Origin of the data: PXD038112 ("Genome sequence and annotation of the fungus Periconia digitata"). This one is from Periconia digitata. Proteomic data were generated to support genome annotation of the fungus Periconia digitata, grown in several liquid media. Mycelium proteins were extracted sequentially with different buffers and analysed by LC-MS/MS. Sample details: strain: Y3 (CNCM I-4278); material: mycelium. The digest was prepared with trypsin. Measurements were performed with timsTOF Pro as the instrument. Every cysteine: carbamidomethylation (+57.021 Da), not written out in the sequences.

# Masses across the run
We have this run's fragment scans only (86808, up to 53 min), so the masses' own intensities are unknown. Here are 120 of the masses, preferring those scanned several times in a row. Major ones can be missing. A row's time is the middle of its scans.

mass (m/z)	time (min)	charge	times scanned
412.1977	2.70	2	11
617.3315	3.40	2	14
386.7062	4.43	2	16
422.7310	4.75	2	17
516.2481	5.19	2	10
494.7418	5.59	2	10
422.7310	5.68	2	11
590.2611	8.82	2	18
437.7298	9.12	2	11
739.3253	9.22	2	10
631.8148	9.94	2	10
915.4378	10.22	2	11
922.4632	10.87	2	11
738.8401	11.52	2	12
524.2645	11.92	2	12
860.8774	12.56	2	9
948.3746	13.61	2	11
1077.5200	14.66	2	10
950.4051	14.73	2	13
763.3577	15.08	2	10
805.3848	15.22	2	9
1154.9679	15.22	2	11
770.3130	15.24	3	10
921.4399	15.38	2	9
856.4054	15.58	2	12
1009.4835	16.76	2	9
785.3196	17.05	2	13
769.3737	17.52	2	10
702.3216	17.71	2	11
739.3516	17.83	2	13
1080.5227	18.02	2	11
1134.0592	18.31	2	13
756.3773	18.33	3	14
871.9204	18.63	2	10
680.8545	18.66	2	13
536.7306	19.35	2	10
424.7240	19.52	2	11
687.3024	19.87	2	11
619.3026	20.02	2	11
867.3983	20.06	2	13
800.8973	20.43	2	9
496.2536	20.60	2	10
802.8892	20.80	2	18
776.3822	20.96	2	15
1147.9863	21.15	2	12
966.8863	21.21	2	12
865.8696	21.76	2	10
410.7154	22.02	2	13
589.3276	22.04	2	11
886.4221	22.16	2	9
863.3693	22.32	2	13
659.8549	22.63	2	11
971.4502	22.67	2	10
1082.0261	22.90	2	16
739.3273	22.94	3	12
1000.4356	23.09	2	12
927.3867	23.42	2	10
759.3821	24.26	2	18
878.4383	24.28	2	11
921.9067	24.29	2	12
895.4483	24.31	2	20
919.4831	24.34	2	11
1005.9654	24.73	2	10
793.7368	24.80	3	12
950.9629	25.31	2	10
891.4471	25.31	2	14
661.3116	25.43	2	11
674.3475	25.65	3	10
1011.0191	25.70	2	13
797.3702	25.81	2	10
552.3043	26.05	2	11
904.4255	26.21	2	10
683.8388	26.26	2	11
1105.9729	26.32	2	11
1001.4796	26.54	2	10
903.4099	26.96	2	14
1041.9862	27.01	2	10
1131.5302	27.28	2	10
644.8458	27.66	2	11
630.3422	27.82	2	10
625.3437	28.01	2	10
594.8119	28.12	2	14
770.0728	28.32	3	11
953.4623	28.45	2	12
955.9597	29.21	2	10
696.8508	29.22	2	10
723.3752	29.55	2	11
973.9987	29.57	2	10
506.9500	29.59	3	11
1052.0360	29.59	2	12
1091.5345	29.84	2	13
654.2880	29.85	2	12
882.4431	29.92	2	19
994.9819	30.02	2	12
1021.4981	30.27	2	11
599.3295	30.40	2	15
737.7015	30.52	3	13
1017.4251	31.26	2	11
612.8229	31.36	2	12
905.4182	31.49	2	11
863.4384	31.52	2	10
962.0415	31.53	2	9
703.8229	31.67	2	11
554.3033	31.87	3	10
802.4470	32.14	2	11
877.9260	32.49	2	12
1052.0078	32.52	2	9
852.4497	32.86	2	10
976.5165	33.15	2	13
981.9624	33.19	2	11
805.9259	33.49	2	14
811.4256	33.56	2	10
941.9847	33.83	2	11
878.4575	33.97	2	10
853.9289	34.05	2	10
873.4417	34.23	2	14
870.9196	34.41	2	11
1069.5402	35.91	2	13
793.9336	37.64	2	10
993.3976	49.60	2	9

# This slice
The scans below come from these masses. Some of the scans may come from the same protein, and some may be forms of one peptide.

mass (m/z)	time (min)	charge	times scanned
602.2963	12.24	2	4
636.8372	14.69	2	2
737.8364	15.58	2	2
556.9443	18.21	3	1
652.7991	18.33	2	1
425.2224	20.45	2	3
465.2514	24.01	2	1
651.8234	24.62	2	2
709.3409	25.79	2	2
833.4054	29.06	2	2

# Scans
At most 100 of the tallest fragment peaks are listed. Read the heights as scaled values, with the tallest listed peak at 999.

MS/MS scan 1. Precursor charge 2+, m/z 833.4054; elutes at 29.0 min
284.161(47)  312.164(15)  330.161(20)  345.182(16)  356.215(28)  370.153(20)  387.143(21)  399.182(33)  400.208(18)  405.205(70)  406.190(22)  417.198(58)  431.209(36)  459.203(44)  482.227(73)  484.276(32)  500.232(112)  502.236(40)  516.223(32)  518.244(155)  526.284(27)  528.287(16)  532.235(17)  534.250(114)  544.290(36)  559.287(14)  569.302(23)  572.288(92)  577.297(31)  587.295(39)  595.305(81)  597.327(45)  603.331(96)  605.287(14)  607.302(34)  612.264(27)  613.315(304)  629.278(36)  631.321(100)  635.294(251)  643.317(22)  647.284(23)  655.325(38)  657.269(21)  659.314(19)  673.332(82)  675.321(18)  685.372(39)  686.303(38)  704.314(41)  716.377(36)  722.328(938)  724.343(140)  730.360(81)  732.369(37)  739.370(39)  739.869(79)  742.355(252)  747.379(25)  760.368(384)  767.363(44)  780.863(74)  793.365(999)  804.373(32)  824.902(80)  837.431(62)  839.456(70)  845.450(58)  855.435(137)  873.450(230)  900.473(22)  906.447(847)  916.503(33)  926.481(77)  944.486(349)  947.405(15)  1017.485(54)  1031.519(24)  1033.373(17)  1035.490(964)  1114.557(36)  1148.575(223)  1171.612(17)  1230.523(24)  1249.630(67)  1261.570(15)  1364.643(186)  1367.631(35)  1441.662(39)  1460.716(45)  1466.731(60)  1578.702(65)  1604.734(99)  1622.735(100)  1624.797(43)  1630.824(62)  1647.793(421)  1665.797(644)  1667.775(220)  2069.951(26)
Ranking:
  STIDTLELASTETER: 99%
Protein: CAP-Gly domain-containing protein (PDIGIT_LOCUS2233, A0A9W4U6B8)
Peaks accounted for:
| m/z | ion |
|---|---|
| 284.161 | b3-H2O |
| 356.215 | int LEL |
| 399.182 | b4-H2O |
| 405.205 | y3 |
| 417.198 | b4 |
| 431.209 | int TIDT |
| 459.203 | int DTLE |
| 500.232 | b5-H2O |
| 518.244 | b5 |
| 534.250 | y4 |
| 603.331 | a6 |
| 613.315 | b6-H2O |
| 631.321 | b6 |
| 635.294 | y5 |
| 704.314 | y6-H2O |
| 722.328 | y6 |
| 730.360 | y13-H2O(2+) |
| 732.369 | a7 |
| 739.370 | y13(2+) |
| 742.355 | b7-H2O |
| 760.368 | b7 |
| 793.365 | y7 |
| 824.902 | parent-NH3(2+) |
| 855.435 | b8-H2O |
| 873.450 | b8 |
| 906.447 | y8 |
| 926.481 | b9-H2O |
| 944.486 | b9 |
| 1017.485 | y9-H2O |
| 1031.519 | b10 |
| 1035.490 | y9 |
| 1114.557 | b11-H2O |
| 1148.575 | y10 |
| 1249.630 | y11 |
| 1364.643 | y12 |
| 1460.716 | y13-NH3 |

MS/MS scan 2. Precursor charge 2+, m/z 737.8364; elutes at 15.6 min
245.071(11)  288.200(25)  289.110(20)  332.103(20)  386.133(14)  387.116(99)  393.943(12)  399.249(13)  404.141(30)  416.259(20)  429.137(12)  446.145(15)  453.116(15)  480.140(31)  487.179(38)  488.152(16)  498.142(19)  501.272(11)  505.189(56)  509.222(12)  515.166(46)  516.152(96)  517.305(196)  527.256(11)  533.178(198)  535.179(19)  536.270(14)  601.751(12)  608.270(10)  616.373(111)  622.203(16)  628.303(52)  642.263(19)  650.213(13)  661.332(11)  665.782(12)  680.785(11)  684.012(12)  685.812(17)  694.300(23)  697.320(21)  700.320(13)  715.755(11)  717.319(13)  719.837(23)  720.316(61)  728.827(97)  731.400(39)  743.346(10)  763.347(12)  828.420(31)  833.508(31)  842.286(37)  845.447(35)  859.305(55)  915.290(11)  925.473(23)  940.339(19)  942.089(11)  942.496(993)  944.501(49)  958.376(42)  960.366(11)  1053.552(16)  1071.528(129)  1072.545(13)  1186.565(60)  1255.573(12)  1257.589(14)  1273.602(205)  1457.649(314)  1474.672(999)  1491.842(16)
Ranking:
  SNSDEPNDVTQLR: 99%
Protein: CAP-Gly domain-containing protein (PDIGIT_LOCUS2233, A0A9W4U6B8)
Peaks accounted for:
| m/z | ion |
|---|---|
| 288.200 | y2 |
| 289.110 | b3 |
| 386.133 | b4-H2O |
| 387.116 | b4-NH3 |
| 404.141 | b4 |
| 416.259 | y3 |
| 505.189 | a5 |
| 515.166 | b5-H2O |
| 516.152 | b5-NH3 |
| 517.305 | y4 |
| 527.256 | y9-H2O(2+) |
| 533.178 | b5 |
| 536.270 | y9(2+) |
| 616.373 | y5 |
| 628.303 | y11-H2O(2+) |
| 685.812 | y12-NH3(2+) |
| 728.827 | parent-H2O(2+) |
| 731.400 | y6 |
| 828.420 | y7-NH3 |
| 842.286 | b8-NH3 |
| 845.447 | y7 |
| 859.305 | b8 |
| 925.473 | y8-NH3 |
| 942.496 | y8 |
| 958.376 | b9 |
| 1053.552 | y9-H2O |
| 1071.528 | y9 |
| 1186.565 | y10 |
| 1255.573 | y11-H2O |
| 1273.602 | y11 |
| 1474.672 | parent |

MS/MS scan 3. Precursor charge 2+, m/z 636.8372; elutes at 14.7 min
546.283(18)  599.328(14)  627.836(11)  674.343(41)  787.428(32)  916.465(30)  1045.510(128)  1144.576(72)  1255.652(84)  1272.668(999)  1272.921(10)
Ranking:
  KVEELQEELR: 99%
Protein: CAP-Gly domain-containing protein (PDIGIT_LOCUS2233, A0A9W4U6B8)
Peaks accounted for:
| m/z | ion |
|---|---|
| 546.283 | y4 |
| 599.328 | b5 |
| 627.836 | parent-H2O(2+) |
| 674.343 | y5 |
| 787.428 | y6 |
| 916.465 | y7 |
| 1045.510 | y8 |
| 1144.576 | y9 |
| 1272.668 | parent |

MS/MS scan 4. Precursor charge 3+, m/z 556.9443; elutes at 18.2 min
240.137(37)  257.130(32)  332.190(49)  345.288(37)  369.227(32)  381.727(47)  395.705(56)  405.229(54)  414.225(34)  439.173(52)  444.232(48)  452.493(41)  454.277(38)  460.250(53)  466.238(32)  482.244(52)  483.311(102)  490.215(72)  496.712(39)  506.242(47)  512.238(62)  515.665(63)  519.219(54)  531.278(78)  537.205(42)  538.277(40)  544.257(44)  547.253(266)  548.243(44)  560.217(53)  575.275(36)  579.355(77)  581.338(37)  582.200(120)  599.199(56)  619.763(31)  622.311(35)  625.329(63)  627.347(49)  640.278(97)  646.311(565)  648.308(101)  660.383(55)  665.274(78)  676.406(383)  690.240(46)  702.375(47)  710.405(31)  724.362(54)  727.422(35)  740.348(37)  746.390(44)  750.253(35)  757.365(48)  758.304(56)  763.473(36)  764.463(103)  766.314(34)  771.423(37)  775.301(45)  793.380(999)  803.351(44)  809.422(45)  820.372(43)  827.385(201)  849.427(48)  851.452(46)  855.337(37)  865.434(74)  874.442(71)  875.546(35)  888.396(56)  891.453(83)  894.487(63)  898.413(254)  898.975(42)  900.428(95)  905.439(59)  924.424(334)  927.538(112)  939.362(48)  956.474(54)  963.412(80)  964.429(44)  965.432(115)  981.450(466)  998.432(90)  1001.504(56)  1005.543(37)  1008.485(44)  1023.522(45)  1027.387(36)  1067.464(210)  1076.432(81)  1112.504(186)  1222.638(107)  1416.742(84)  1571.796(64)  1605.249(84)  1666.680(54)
Ranking: unknown
Some peaks fit a peptide that may have been co-isolated: MGMFDANAQK, charge 2, m/z 556.74; its peaks: y4 460.250, y6 646.311, y7 793.380, y8 924.424, y9 981.450

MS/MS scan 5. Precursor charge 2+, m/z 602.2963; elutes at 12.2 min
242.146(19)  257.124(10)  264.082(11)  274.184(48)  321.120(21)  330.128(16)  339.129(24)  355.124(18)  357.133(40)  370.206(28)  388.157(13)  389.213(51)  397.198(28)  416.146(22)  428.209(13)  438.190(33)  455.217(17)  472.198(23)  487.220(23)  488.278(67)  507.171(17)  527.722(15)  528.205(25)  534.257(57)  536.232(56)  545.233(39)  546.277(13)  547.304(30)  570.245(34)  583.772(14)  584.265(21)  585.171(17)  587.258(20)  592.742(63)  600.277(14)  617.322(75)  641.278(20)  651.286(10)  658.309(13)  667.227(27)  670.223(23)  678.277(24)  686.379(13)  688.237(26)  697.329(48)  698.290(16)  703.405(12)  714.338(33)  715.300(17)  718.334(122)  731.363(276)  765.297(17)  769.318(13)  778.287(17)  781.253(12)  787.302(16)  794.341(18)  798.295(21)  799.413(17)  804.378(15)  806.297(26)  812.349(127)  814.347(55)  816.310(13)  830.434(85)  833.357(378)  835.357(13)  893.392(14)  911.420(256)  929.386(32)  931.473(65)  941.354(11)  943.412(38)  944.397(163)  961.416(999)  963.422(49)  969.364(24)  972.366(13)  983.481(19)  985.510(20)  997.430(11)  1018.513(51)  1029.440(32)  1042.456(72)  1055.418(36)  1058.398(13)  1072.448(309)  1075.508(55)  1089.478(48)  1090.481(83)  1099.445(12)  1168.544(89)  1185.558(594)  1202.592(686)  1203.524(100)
Ranking:
  QGSTVNAEELR: 90%
Protein: CAP-Gly domain-containing protein (PDIGIT_LOCUS2233, A0A9W4U6B8)
Peaks accounted for:
| m/z | ion |
|---|---|
| 357.133 | b4-NH3 |
| 455.217 | b5-H2O |
| 546.277 | y4 |
| 570.245 | b6-NH3 |
| 617.322 | y5 |
| 641.278 | b7-NH3 |
| 658.309 | b7 |
| 714.338 | y6-NH3 |
| 731.363 | y6 |
| 830.434 | y7 |
| 931.473 | y8 |
| 1018.513 | y9 |
Probable second peptide in the scan: LQQDDDVDVR, charge 2, m/z 601.78; its peaks: b2 242.146, y2 274.184, b3 370.206, y3 389.213, y4 488.278, y6 718.334, b7 814.347, y7 833.357, y8 961.416, y9 1089.478

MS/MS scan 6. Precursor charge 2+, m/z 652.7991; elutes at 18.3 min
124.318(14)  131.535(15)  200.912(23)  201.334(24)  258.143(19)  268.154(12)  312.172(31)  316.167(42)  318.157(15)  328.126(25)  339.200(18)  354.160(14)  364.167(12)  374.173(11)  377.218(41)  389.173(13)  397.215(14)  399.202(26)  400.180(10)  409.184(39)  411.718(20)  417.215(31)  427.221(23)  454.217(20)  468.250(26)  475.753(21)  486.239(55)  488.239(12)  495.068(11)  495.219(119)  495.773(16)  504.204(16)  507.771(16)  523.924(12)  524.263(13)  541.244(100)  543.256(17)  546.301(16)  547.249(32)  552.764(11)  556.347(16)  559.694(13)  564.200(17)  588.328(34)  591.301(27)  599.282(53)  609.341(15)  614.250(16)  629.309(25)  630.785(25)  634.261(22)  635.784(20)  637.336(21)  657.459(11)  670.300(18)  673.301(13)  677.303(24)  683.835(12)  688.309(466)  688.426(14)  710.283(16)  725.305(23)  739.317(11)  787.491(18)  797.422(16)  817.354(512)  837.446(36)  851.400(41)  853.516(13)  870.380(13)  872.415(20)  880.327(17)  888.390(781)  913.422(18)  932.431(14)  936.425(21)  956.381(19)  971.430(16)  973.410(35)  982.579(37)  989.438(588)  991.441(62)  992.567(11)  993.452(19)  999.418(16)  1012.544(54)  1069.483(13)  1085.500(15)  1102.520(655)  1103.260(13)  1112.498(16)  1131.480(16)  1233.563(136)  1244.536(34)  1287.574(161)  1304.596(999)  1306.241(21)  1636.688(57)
Ranking:
  AMLTAEFDNHR: 99%
Protein: CAP-Gly domain-containing protein (PDIGIT_LOCUS2233, A0A9W4U6B8)
Peaks accounted for:
| m/z | ion |
|---|---|
| 312.172 | y2 |
| 316.167 | b3 |
| 399.202 | b4-H2O |
| 400.180 | y6-H2O(2+) |
| 409.184 | y6(2+) |
| 417.215 | b4 |
| 495.219 | y8(2+) |
| 541.244 | y4 |
| 543.256 | y9-NH3(2+) |
| 599.282 | b6-H2O |
| 670.300 | y5-H2O |
| 688.309 | y5 |
| 817.354 | y6 |
| 870.380 | y7-H2O |
| 888.390 | y7 |
| 971.430 | y8-H2O |
| 989.438 | y8 |
| 1085.500 | y9-NH3 |
| 1102.520 | y9 |
| 1233.563 | y10 |
| 1304.596 | parent |

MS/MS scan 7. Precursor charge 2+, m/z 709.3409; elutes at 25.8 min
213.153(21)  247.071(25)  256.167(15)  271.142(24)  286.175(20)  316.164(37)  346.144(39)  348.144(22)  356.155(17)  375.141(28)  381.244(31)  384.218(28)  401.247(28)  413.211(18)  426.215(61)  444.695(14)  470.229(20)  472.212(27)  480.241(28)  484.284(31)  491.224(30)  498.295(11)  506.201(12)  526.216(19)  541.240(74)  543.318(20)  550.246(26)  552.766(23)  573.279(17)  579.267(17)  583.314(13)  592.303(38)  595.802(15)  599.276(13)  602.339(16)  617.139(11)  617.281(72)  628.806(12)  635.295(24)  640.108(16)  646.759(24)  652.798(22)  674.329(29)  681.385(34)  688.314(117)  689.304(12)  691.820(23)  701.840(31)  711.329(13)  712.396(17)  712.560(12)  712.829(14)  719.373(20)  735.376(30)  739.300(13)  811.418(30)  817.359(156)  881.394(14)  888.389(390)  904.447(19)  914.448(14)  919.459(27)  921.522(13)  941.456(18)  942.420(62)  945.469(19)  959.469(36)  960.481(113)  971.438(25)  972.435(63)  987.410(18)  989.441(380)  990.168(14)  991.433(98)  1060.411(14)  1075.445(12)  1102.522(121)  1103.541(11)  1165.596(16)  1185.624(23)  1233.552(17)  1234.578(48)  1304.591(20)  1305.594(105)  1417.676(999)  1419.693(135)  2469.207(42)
Relative to scan 6, this peptide measures about 113.08 Da heavier. Shared peaks include scan 6's y4, y5, y6, y7, y8, y9 and y10.
Ranking:
  IAMLTAEFDNHR: 99%
Protein: CAP-Gly domain-containing protein (PDIGIT_LOCUS2233, A0A9W4U6B8)
Peaks accounted for:
| m/z | ion |
|---|---|
| 286.175 | int LTA |
| 316.164 | b3 |
| 426.215 | y3 |
| 444.695 | y7(2+) |
| 541.240 | y4 |
| 583.314 | b6-H2O |
| 617.281 | y10(2+) |
| 652.798 | y11(2+) |
| 688.314 | y5 |
| 817.359 | y6 |
| 888.389 | y7 |
| 971.438 | y8-H2O |
| 989.441 | y8 |
| 1102.522 | y9 |
| 1233.552 | y10 |
| 1304.591 | y11 |
| 1417.676 | parent |

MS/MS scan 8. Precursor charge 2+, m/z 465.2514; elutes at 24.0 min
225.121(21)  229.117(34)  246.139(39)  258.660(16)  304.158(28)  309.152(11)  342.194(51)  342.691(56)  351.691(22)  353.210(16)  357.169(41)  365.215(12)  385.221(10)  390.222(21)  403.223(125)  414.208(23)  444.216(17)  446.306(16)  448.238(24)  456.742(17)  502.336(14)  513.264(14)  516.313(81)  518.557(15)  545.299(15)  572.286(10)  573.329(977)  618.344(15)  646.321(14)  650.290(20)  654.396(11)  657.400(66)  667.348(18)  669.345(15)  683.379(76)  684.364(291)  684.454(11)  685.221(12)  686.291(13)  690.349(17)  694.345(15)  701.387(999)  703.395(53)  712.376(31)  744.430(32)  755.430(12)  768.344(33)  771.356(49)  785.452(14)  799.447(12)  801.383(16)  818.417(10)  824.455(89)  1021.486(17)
Ranking:
  DLQGLVER: 99%
Protein: CAP-Gly domain-containing protein (PDIGIT_LOCUS2233, A0A9W4U6B8)
Peaks accounted for:
| m/z | ion |
|---|---|
| 229.117 | b2 |
| 258.660 | y4(2+) |
| 304.158 | y2 |
| 342.194 | y6-H2O(2+) |
| 342.691 | y6-NH3(2+) |
| 357.169 | b3 |
| 385.221 | y3-H2O |
| 403.223 | y3 |
| 456.742 | parent-NH3(2+) |
| 516.313 | y4 |
| 573.329 | y5 |
| 683.379 | y6-H2O |
| 684.364 | y6-NH3 |
| 701.387 | y6 |

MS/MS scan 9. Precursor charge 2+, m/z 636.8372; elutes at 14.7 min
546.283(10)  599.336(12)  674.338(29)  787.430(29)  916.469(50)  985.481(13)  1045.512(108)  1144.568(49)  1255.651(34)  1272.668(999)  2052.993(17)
The same precursor as scan 3 and at about the same time. Shared peaks include that scan's b5, y4, y5, y6, y7, y8 and y9.
Ranking:
  KVEELQEELR: 99%
Protein: CAP-Gly domain-containing protein (PDIGIT_LOCUS2233, A0A9W4U6B8)
Peaks accounted for:
| m/z | ion |
|---|---|
| 546.283 | y4 |
| 599.336 | b5 |
| 674.338 | y5 |
| 787.430 | y6 |
| 916.469 | y7 |
| 985.481 | b8 |
| 1045.512 | y8 |
| 1144.568 | y9 |
| 1272.668 | parent |

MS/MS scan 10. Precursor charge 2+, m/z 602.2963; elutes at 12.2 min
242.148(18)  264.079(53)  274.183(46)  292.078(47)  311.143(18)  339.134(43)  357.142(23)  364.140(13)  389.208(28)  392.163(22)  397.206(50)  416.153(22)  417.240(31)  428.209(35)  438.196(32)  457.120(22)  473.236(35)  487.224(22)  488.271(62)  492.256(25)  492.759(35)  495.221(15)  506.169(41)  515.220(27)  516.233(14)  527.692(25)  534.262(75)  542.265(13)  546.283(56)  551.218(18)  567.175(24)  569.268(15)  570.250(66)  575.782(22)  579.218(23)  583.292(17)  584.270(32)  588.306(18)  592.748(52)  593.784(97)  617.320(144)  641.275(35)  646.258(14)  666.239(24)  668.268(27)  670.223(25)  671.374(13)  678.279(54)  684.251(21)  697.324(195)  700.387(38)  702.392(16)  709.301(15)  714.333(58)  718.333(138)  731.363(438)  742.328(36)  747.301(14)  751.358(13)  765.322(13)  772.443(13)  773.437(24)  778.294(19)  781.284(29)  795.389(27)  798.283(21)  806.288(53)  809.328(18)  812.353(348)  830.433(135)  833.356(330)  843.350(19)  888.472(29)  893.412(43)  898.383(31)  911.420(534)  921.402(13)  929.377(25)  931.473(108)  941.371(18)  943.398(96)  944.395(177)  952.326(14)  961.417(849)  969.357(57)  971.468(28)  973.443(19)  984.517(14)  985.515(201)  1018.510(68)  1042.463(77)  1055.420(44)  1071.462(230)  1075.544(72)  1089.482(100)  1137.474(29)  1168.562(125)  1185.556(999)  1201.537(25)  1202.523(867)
The same precursor as scan 5 and at about the same time. Recurring here: that scan's y4, y5, y6, y7, y8 and y9.
Ranking:
  QGSTVNAEELR: 99%
Protein: CAP-Gly domain-containing protein (PDIGIT_LOCUS2233, A0A9W4U6B8)
Peaks accounted for:
| m/z | ion |
|---|---|
| 357.142 | b4-NH3 |
| 417.240 | y3 |
| 473.236 | b5 |
| 546.283 | y4 |
| 569.268 | b6-H2O |
| 570.250 | b6-NH3 |
| 593.784 | parent-NH3(2+) |
| 617.320 | y5 |
| 641.275 | b7-NH3 |
| 714.333 | y6-NH3 |
| 731.363 | y6 |
| 830.433 | y7 |
| 898.383 | b9-H2O |
| 931.473 | y8 |
| 1018.510 | y9 |
| 1075.544 | y10 |
Probable second peptide in the scan: LQQDDDVDVR, charge 2, m/z 601.78; its peaks: b2 242.148, y2 274.183, y6 718.333, y7 833.356, b8 929.377, y8 961.417

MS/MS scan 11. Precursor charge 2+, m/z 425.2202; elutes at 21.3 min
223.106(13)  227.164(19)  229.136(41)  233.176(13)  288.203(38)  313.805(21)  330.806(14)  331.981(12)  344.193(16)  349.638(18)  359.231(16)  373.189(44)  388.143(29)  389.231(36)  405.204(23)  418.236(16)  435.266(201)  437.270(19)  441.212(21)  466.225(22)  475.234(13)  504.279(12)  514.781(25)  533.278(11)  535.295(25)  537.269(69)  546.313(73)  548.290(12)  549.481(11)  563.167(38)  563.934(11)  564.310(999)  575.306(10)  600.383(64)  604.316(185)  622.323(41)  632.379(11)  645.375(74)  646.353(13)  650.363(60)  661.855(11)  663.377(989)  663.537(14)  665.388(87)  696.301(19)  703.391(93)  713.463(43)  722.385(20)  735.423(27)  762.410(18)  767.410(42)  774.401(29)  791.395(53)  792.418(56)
Ranking:
  GEVEFLR: 99%
Protein: CAP-Gly domain-containing protein (PDIGIT_LOCUS2233, A0A9W4U6B8)
Peaks accounted for:
| m/z | ion |
|---|---|
| 288.203 | y2 |
| 435.266 | y3 |
| 564.310 | y4 |
| 646.353 | y5-NH3 |
| 663.377 | y5 |
| 774.401 | y6-H2O |
| 792.418 | y6 |

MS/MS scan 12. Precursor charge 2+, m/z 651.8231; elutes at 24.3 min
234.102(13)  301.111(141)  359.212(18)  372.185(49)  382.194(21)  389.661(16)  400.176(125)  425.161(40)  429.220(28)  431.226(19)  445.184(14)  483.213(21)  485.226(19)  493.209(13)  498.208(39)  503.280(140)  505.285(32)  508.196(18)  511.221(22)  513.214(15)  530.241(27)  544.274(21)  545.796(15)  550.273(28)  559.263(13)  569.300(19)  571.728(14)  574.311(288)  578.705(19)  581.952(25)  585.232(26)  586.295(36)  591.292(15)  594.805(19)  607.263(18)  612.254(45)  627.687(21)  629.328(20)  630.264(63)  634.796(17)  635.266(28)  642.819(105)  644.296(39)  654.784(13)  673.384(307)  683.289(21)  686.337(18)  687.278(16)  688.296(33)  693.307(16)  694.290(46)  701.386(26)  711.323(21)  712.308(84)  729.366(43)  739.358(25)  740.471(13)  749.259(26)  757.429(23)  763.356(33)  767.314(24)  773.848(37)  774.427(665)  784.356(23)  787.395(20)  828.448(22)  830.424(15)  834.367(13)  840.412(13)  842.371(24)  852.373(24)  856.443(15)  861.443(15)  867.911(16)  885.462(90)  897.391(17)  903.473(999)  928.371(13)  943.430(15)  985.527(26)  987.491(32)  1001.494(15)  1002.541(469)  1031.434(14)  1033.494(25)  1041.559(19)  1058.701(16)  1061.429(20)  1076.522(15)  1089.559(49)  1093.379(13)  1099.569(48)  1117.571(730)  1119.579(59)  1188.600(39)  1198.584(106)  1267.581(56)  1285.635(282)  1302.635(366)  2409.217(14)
Ranking:
  NADVETVADQLK: 99%
Protein: CAP-Gly domain-containing protein (PDIGIT_LOCUS2233, A0A9W4U6B8)
Peaks accounted for:
| m/z | ion |
|---|---|
| 301.111 | b3 |
| 372.185 | a4 |
| 400.176 | b4 |
| 503.280 | y4 |
| 511.221 | b5-H2O |
| 550.273 | y10-H2O(2+) |
| 574.311 | y5 |
| 586.295 | y11-NH3(2+) |
| 594.805 | y11(2+) |
| 612.254 | b6-H2O |
| 630.264 | b6 |
| 642.819 | parent-H2O(2+) |
| 673.384 | y6 |
| 711.323 | b7-H2O |
| 712.308 | b7-NH3 |
| 774.427 | y7 |
| 885.462 | y8-H2O |
| 897.391 | b9-H2O |
| 903.473 | y8 |
| 985.527 | y9-NH3 |
| 1002.541 | y9 |
| 1099.569 | y10-H2O |
| 1117.571 | y10 |
| 1188.600 | y11 |
| 1302.635 | parent |

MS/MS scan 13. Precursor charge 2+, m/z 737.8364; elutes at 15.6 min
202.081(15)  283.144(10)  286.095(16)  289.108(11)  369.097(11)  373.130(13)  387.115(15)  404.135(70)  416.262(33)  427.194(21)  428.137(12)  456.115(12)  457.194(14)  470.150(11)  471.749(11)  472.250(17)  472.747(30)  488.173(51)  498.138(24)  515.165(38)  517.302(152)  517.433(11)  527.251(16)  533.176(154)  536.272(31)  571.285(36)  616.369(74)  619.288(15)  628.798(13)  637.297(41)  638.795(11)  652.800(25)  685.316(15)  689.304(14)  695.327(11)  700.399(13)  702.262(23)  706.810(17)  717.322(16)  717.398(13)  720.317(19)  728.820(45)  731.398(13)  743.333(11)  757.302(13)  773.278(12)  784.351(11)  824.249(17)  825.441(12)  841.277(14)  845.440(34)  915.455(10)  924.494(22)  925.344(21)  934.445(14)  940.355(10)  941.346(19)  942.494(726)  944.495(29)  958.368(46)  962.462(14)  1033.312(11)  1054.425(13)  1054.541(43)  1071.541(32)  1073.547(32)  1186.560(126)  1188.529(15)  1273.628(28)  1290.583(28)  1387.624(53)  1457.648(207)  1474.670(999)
Same precursor as scan 2 and at about the same time. Recurring here: that scan's y4, y5, y6, y7, y8, y9, y9(2+) and y10.
Ranking:
  SNSDEPNDVTQLR: 99%
Protein: CAP-Gly domain-containing protein (PDIGIT_LOCUS2233, A0A9W4U6B8)
Peaks accounted for:
| m/z | ion |
|---|---|
| 202.081 | b2 |
| 289.108 | b3 |
| 387.115 | b4-NH3 |
| 404.135 | b4 |
| 416.262 | y3 |
| 471.749 | y8(2+) |
| 515.165 | b5-H2O |
| 517.302 | y4 |
| 533.176 | b5 |
| 536.272 | y9(2+) |
| 616.369 | y5 |
| 628.798 | y11-NH3(2+) |
| 637.297 | y11(2+) |
| 685.316 | y12-H2O(2+) |
| 728.820 | parent-H2O(2+) |
| 731.398 | y6 |
| 841.277 | b8-H2O |
| 845.440 | y7 |
| 924.494 | y8-H2O |
| 940.355 | b9-H2O |
| 941.346 | b9-NH3 |
| 942.494 | y8 |
| 958.368 | b9 |
| 1071.541 | y9 |
| 1186.560 | y10 |
| 1387.624 | y12 |
| 1474.670 | parent |

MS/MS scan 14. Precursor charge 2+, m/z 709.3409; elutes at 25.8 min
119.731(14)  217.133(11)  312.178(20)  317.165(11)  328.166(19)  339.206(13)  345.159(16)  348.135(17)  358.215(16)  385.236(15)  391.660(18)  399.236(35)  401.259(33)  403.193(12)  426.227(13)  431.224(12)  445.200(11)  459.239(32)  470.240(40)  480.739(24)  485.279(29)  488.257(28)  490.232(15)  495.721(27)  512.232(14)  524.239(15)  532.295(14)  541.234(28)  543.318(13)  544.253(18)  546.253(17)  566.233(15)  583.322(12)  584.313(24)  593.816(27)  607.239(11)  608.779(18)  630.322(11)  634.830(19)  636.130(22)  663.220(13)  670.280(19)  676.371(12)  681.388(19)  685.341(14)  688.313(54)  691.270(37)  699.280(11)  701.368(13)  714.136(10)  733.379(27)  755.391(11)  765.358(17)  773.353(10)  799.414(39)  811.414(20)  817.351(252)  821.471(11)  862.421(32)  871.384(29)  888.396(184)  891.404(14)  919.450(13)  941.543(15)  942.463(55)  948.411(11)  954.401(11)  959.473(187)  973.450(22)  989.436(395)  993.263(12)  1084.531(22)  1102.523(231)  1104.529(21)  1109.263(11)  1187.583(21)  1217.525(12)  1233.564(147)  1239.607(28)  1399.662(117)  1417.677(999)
The same precursor as scan 7 and at about the same time. Recurring here: scan 7's y5, y6, y7, y8, y9 and y10.
Ranking:
  IAMLTAEFDNHR: 99%
Protein: CAP-Gly domain-containing protein (PDIGIT_LOCUS2233, A0A9W4U6B8)
Peaks accounted for:
| m/z | ion |
|---|---|
| 312.178 | y2 |
| 426.227 | y3 |
| 583.322 | b6-H2O |
| 608.779 | y10-NH3(2+) |
| 688.313 | y5 |
| 817.351 | y6 |
| 871.384 | y7-NH3 |
| 888.396 | y7 |
| 989.436 | y8 |
| 1084.531 | y9-H2O |
| 1102.523 | y9 |
| 1233.564 | y10 |
| 1417.677 | parent |

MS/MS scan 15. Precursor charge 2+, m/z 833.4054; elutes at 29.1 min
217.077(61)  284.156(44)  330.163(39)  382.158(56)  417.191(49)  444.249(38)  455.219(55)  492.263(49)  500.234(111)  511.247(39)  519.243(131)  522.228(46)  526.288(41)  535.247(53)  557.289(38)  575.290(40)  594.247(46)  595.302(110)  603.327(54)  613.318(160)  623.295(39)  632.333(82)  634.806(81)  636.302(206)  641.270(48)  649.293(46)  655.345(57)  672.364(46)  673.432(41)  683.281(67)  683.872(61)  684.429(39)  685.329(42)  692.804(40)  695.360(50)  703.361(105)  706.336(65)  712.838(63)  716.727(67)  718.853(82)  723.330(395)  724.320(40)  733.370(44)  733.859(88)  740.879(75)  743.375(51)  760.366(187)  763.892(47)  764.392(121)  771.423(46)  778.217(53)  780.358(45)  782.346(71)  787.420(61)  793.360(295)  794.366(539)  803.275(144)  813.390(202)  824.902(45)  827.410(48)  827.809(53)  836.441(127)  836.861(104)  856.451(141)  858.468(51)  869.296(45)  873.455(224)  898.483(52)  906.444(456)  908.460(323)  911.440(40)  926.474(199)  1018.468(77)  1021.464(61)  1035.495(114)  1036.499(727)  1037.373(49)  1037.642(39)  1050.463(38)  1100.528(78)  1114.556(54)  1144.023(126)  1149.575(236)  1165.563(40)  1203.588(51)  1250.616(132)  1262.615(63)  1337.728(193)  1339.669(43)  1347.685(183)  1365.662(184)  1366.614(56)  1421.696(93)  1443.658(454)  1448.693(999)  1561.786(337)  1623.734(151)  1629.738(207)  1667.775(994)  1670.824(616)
Same precursor as scan 1 and at about the same time. Shared peaks include that scan's b4, b7, b8, y7, y8 and y9.
Ranking:
  STIDTLELASTETER: 90%
Protein: CAP-Gly domain-containing protein (PDIGIT_LOCUS2233, A0A9W4U6B8)
Peaks accounted for:
| m/z | ion |
|---|---|
| 284.156 | b3-H2O |
| 417.191 | b4 |
| 500.234 | b5-H2O |
| 613.318 | b6-H2O |
| 760.366 | b7 |
| 793.360 | y7 |
| 824.902 | parent-NH3(2+) |
| 873.455 | b8 |
| 906.444 | y8 |
| 926.474 | b9-H2O |
| 1018.468 | y9-NH3 |
| 1035.495 | y9 |
| 1114.556 | b11-H2O |
| 1561.786 | y14-NH3 |

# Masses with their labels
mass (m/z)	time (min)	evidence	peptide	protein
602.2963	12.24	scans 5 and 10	QGSTVNAEELR	CAP-Gly domain-containing protein (A0A9W4U6B8)
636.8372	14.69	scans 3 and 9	KVEELQEELR	CAP-Gly domain-containing protein (A0A9W4U6B8)
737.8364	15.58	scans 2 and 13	SNSDEPNDVTQLR	CAP-Gly domain-containing protein (A0A9W4U6B8)
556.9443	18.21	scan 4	unlabelled	-
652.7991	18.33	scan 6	AMLTAEFDNHR	CAP-Gly domain-containing protein (A0A9W4U6B8)
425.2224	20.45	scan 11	GEVEFLR	CAP-Gly domain-containing protein (A0A9W4U6B8)
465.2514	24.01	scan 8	DLQGLVER	CAP-Gly domain-containing protein (A0A9W4U6B8)
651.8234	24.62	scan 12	NADVETVADQLK	CAP-Gly domain-containing protein (A0A9W4U6B8)
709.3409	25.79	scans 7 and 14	IAMLTAEFDNHR	CAP-Gly domain-containing protein (A0A9W4U6B8)
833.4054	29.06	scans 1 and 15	STIDTLELASTETER	CAP-Gly domain-containing protein (A0A9W4U6B8)

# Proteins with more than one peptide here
- Scans 1, 2, 3, 5, 6, 7, 8, 9, 10, 11, 12, 13, 14 and 15: 9 peptides of CAP-Gly domain-containing protein (PDIGIT_LOCUS2233, A0A9W4U6B8). These scans cover residues 359-371, 381-392, 397-411, 416-425, 431-442, 467-473, 545-555 and 570-577 of its 778 residues.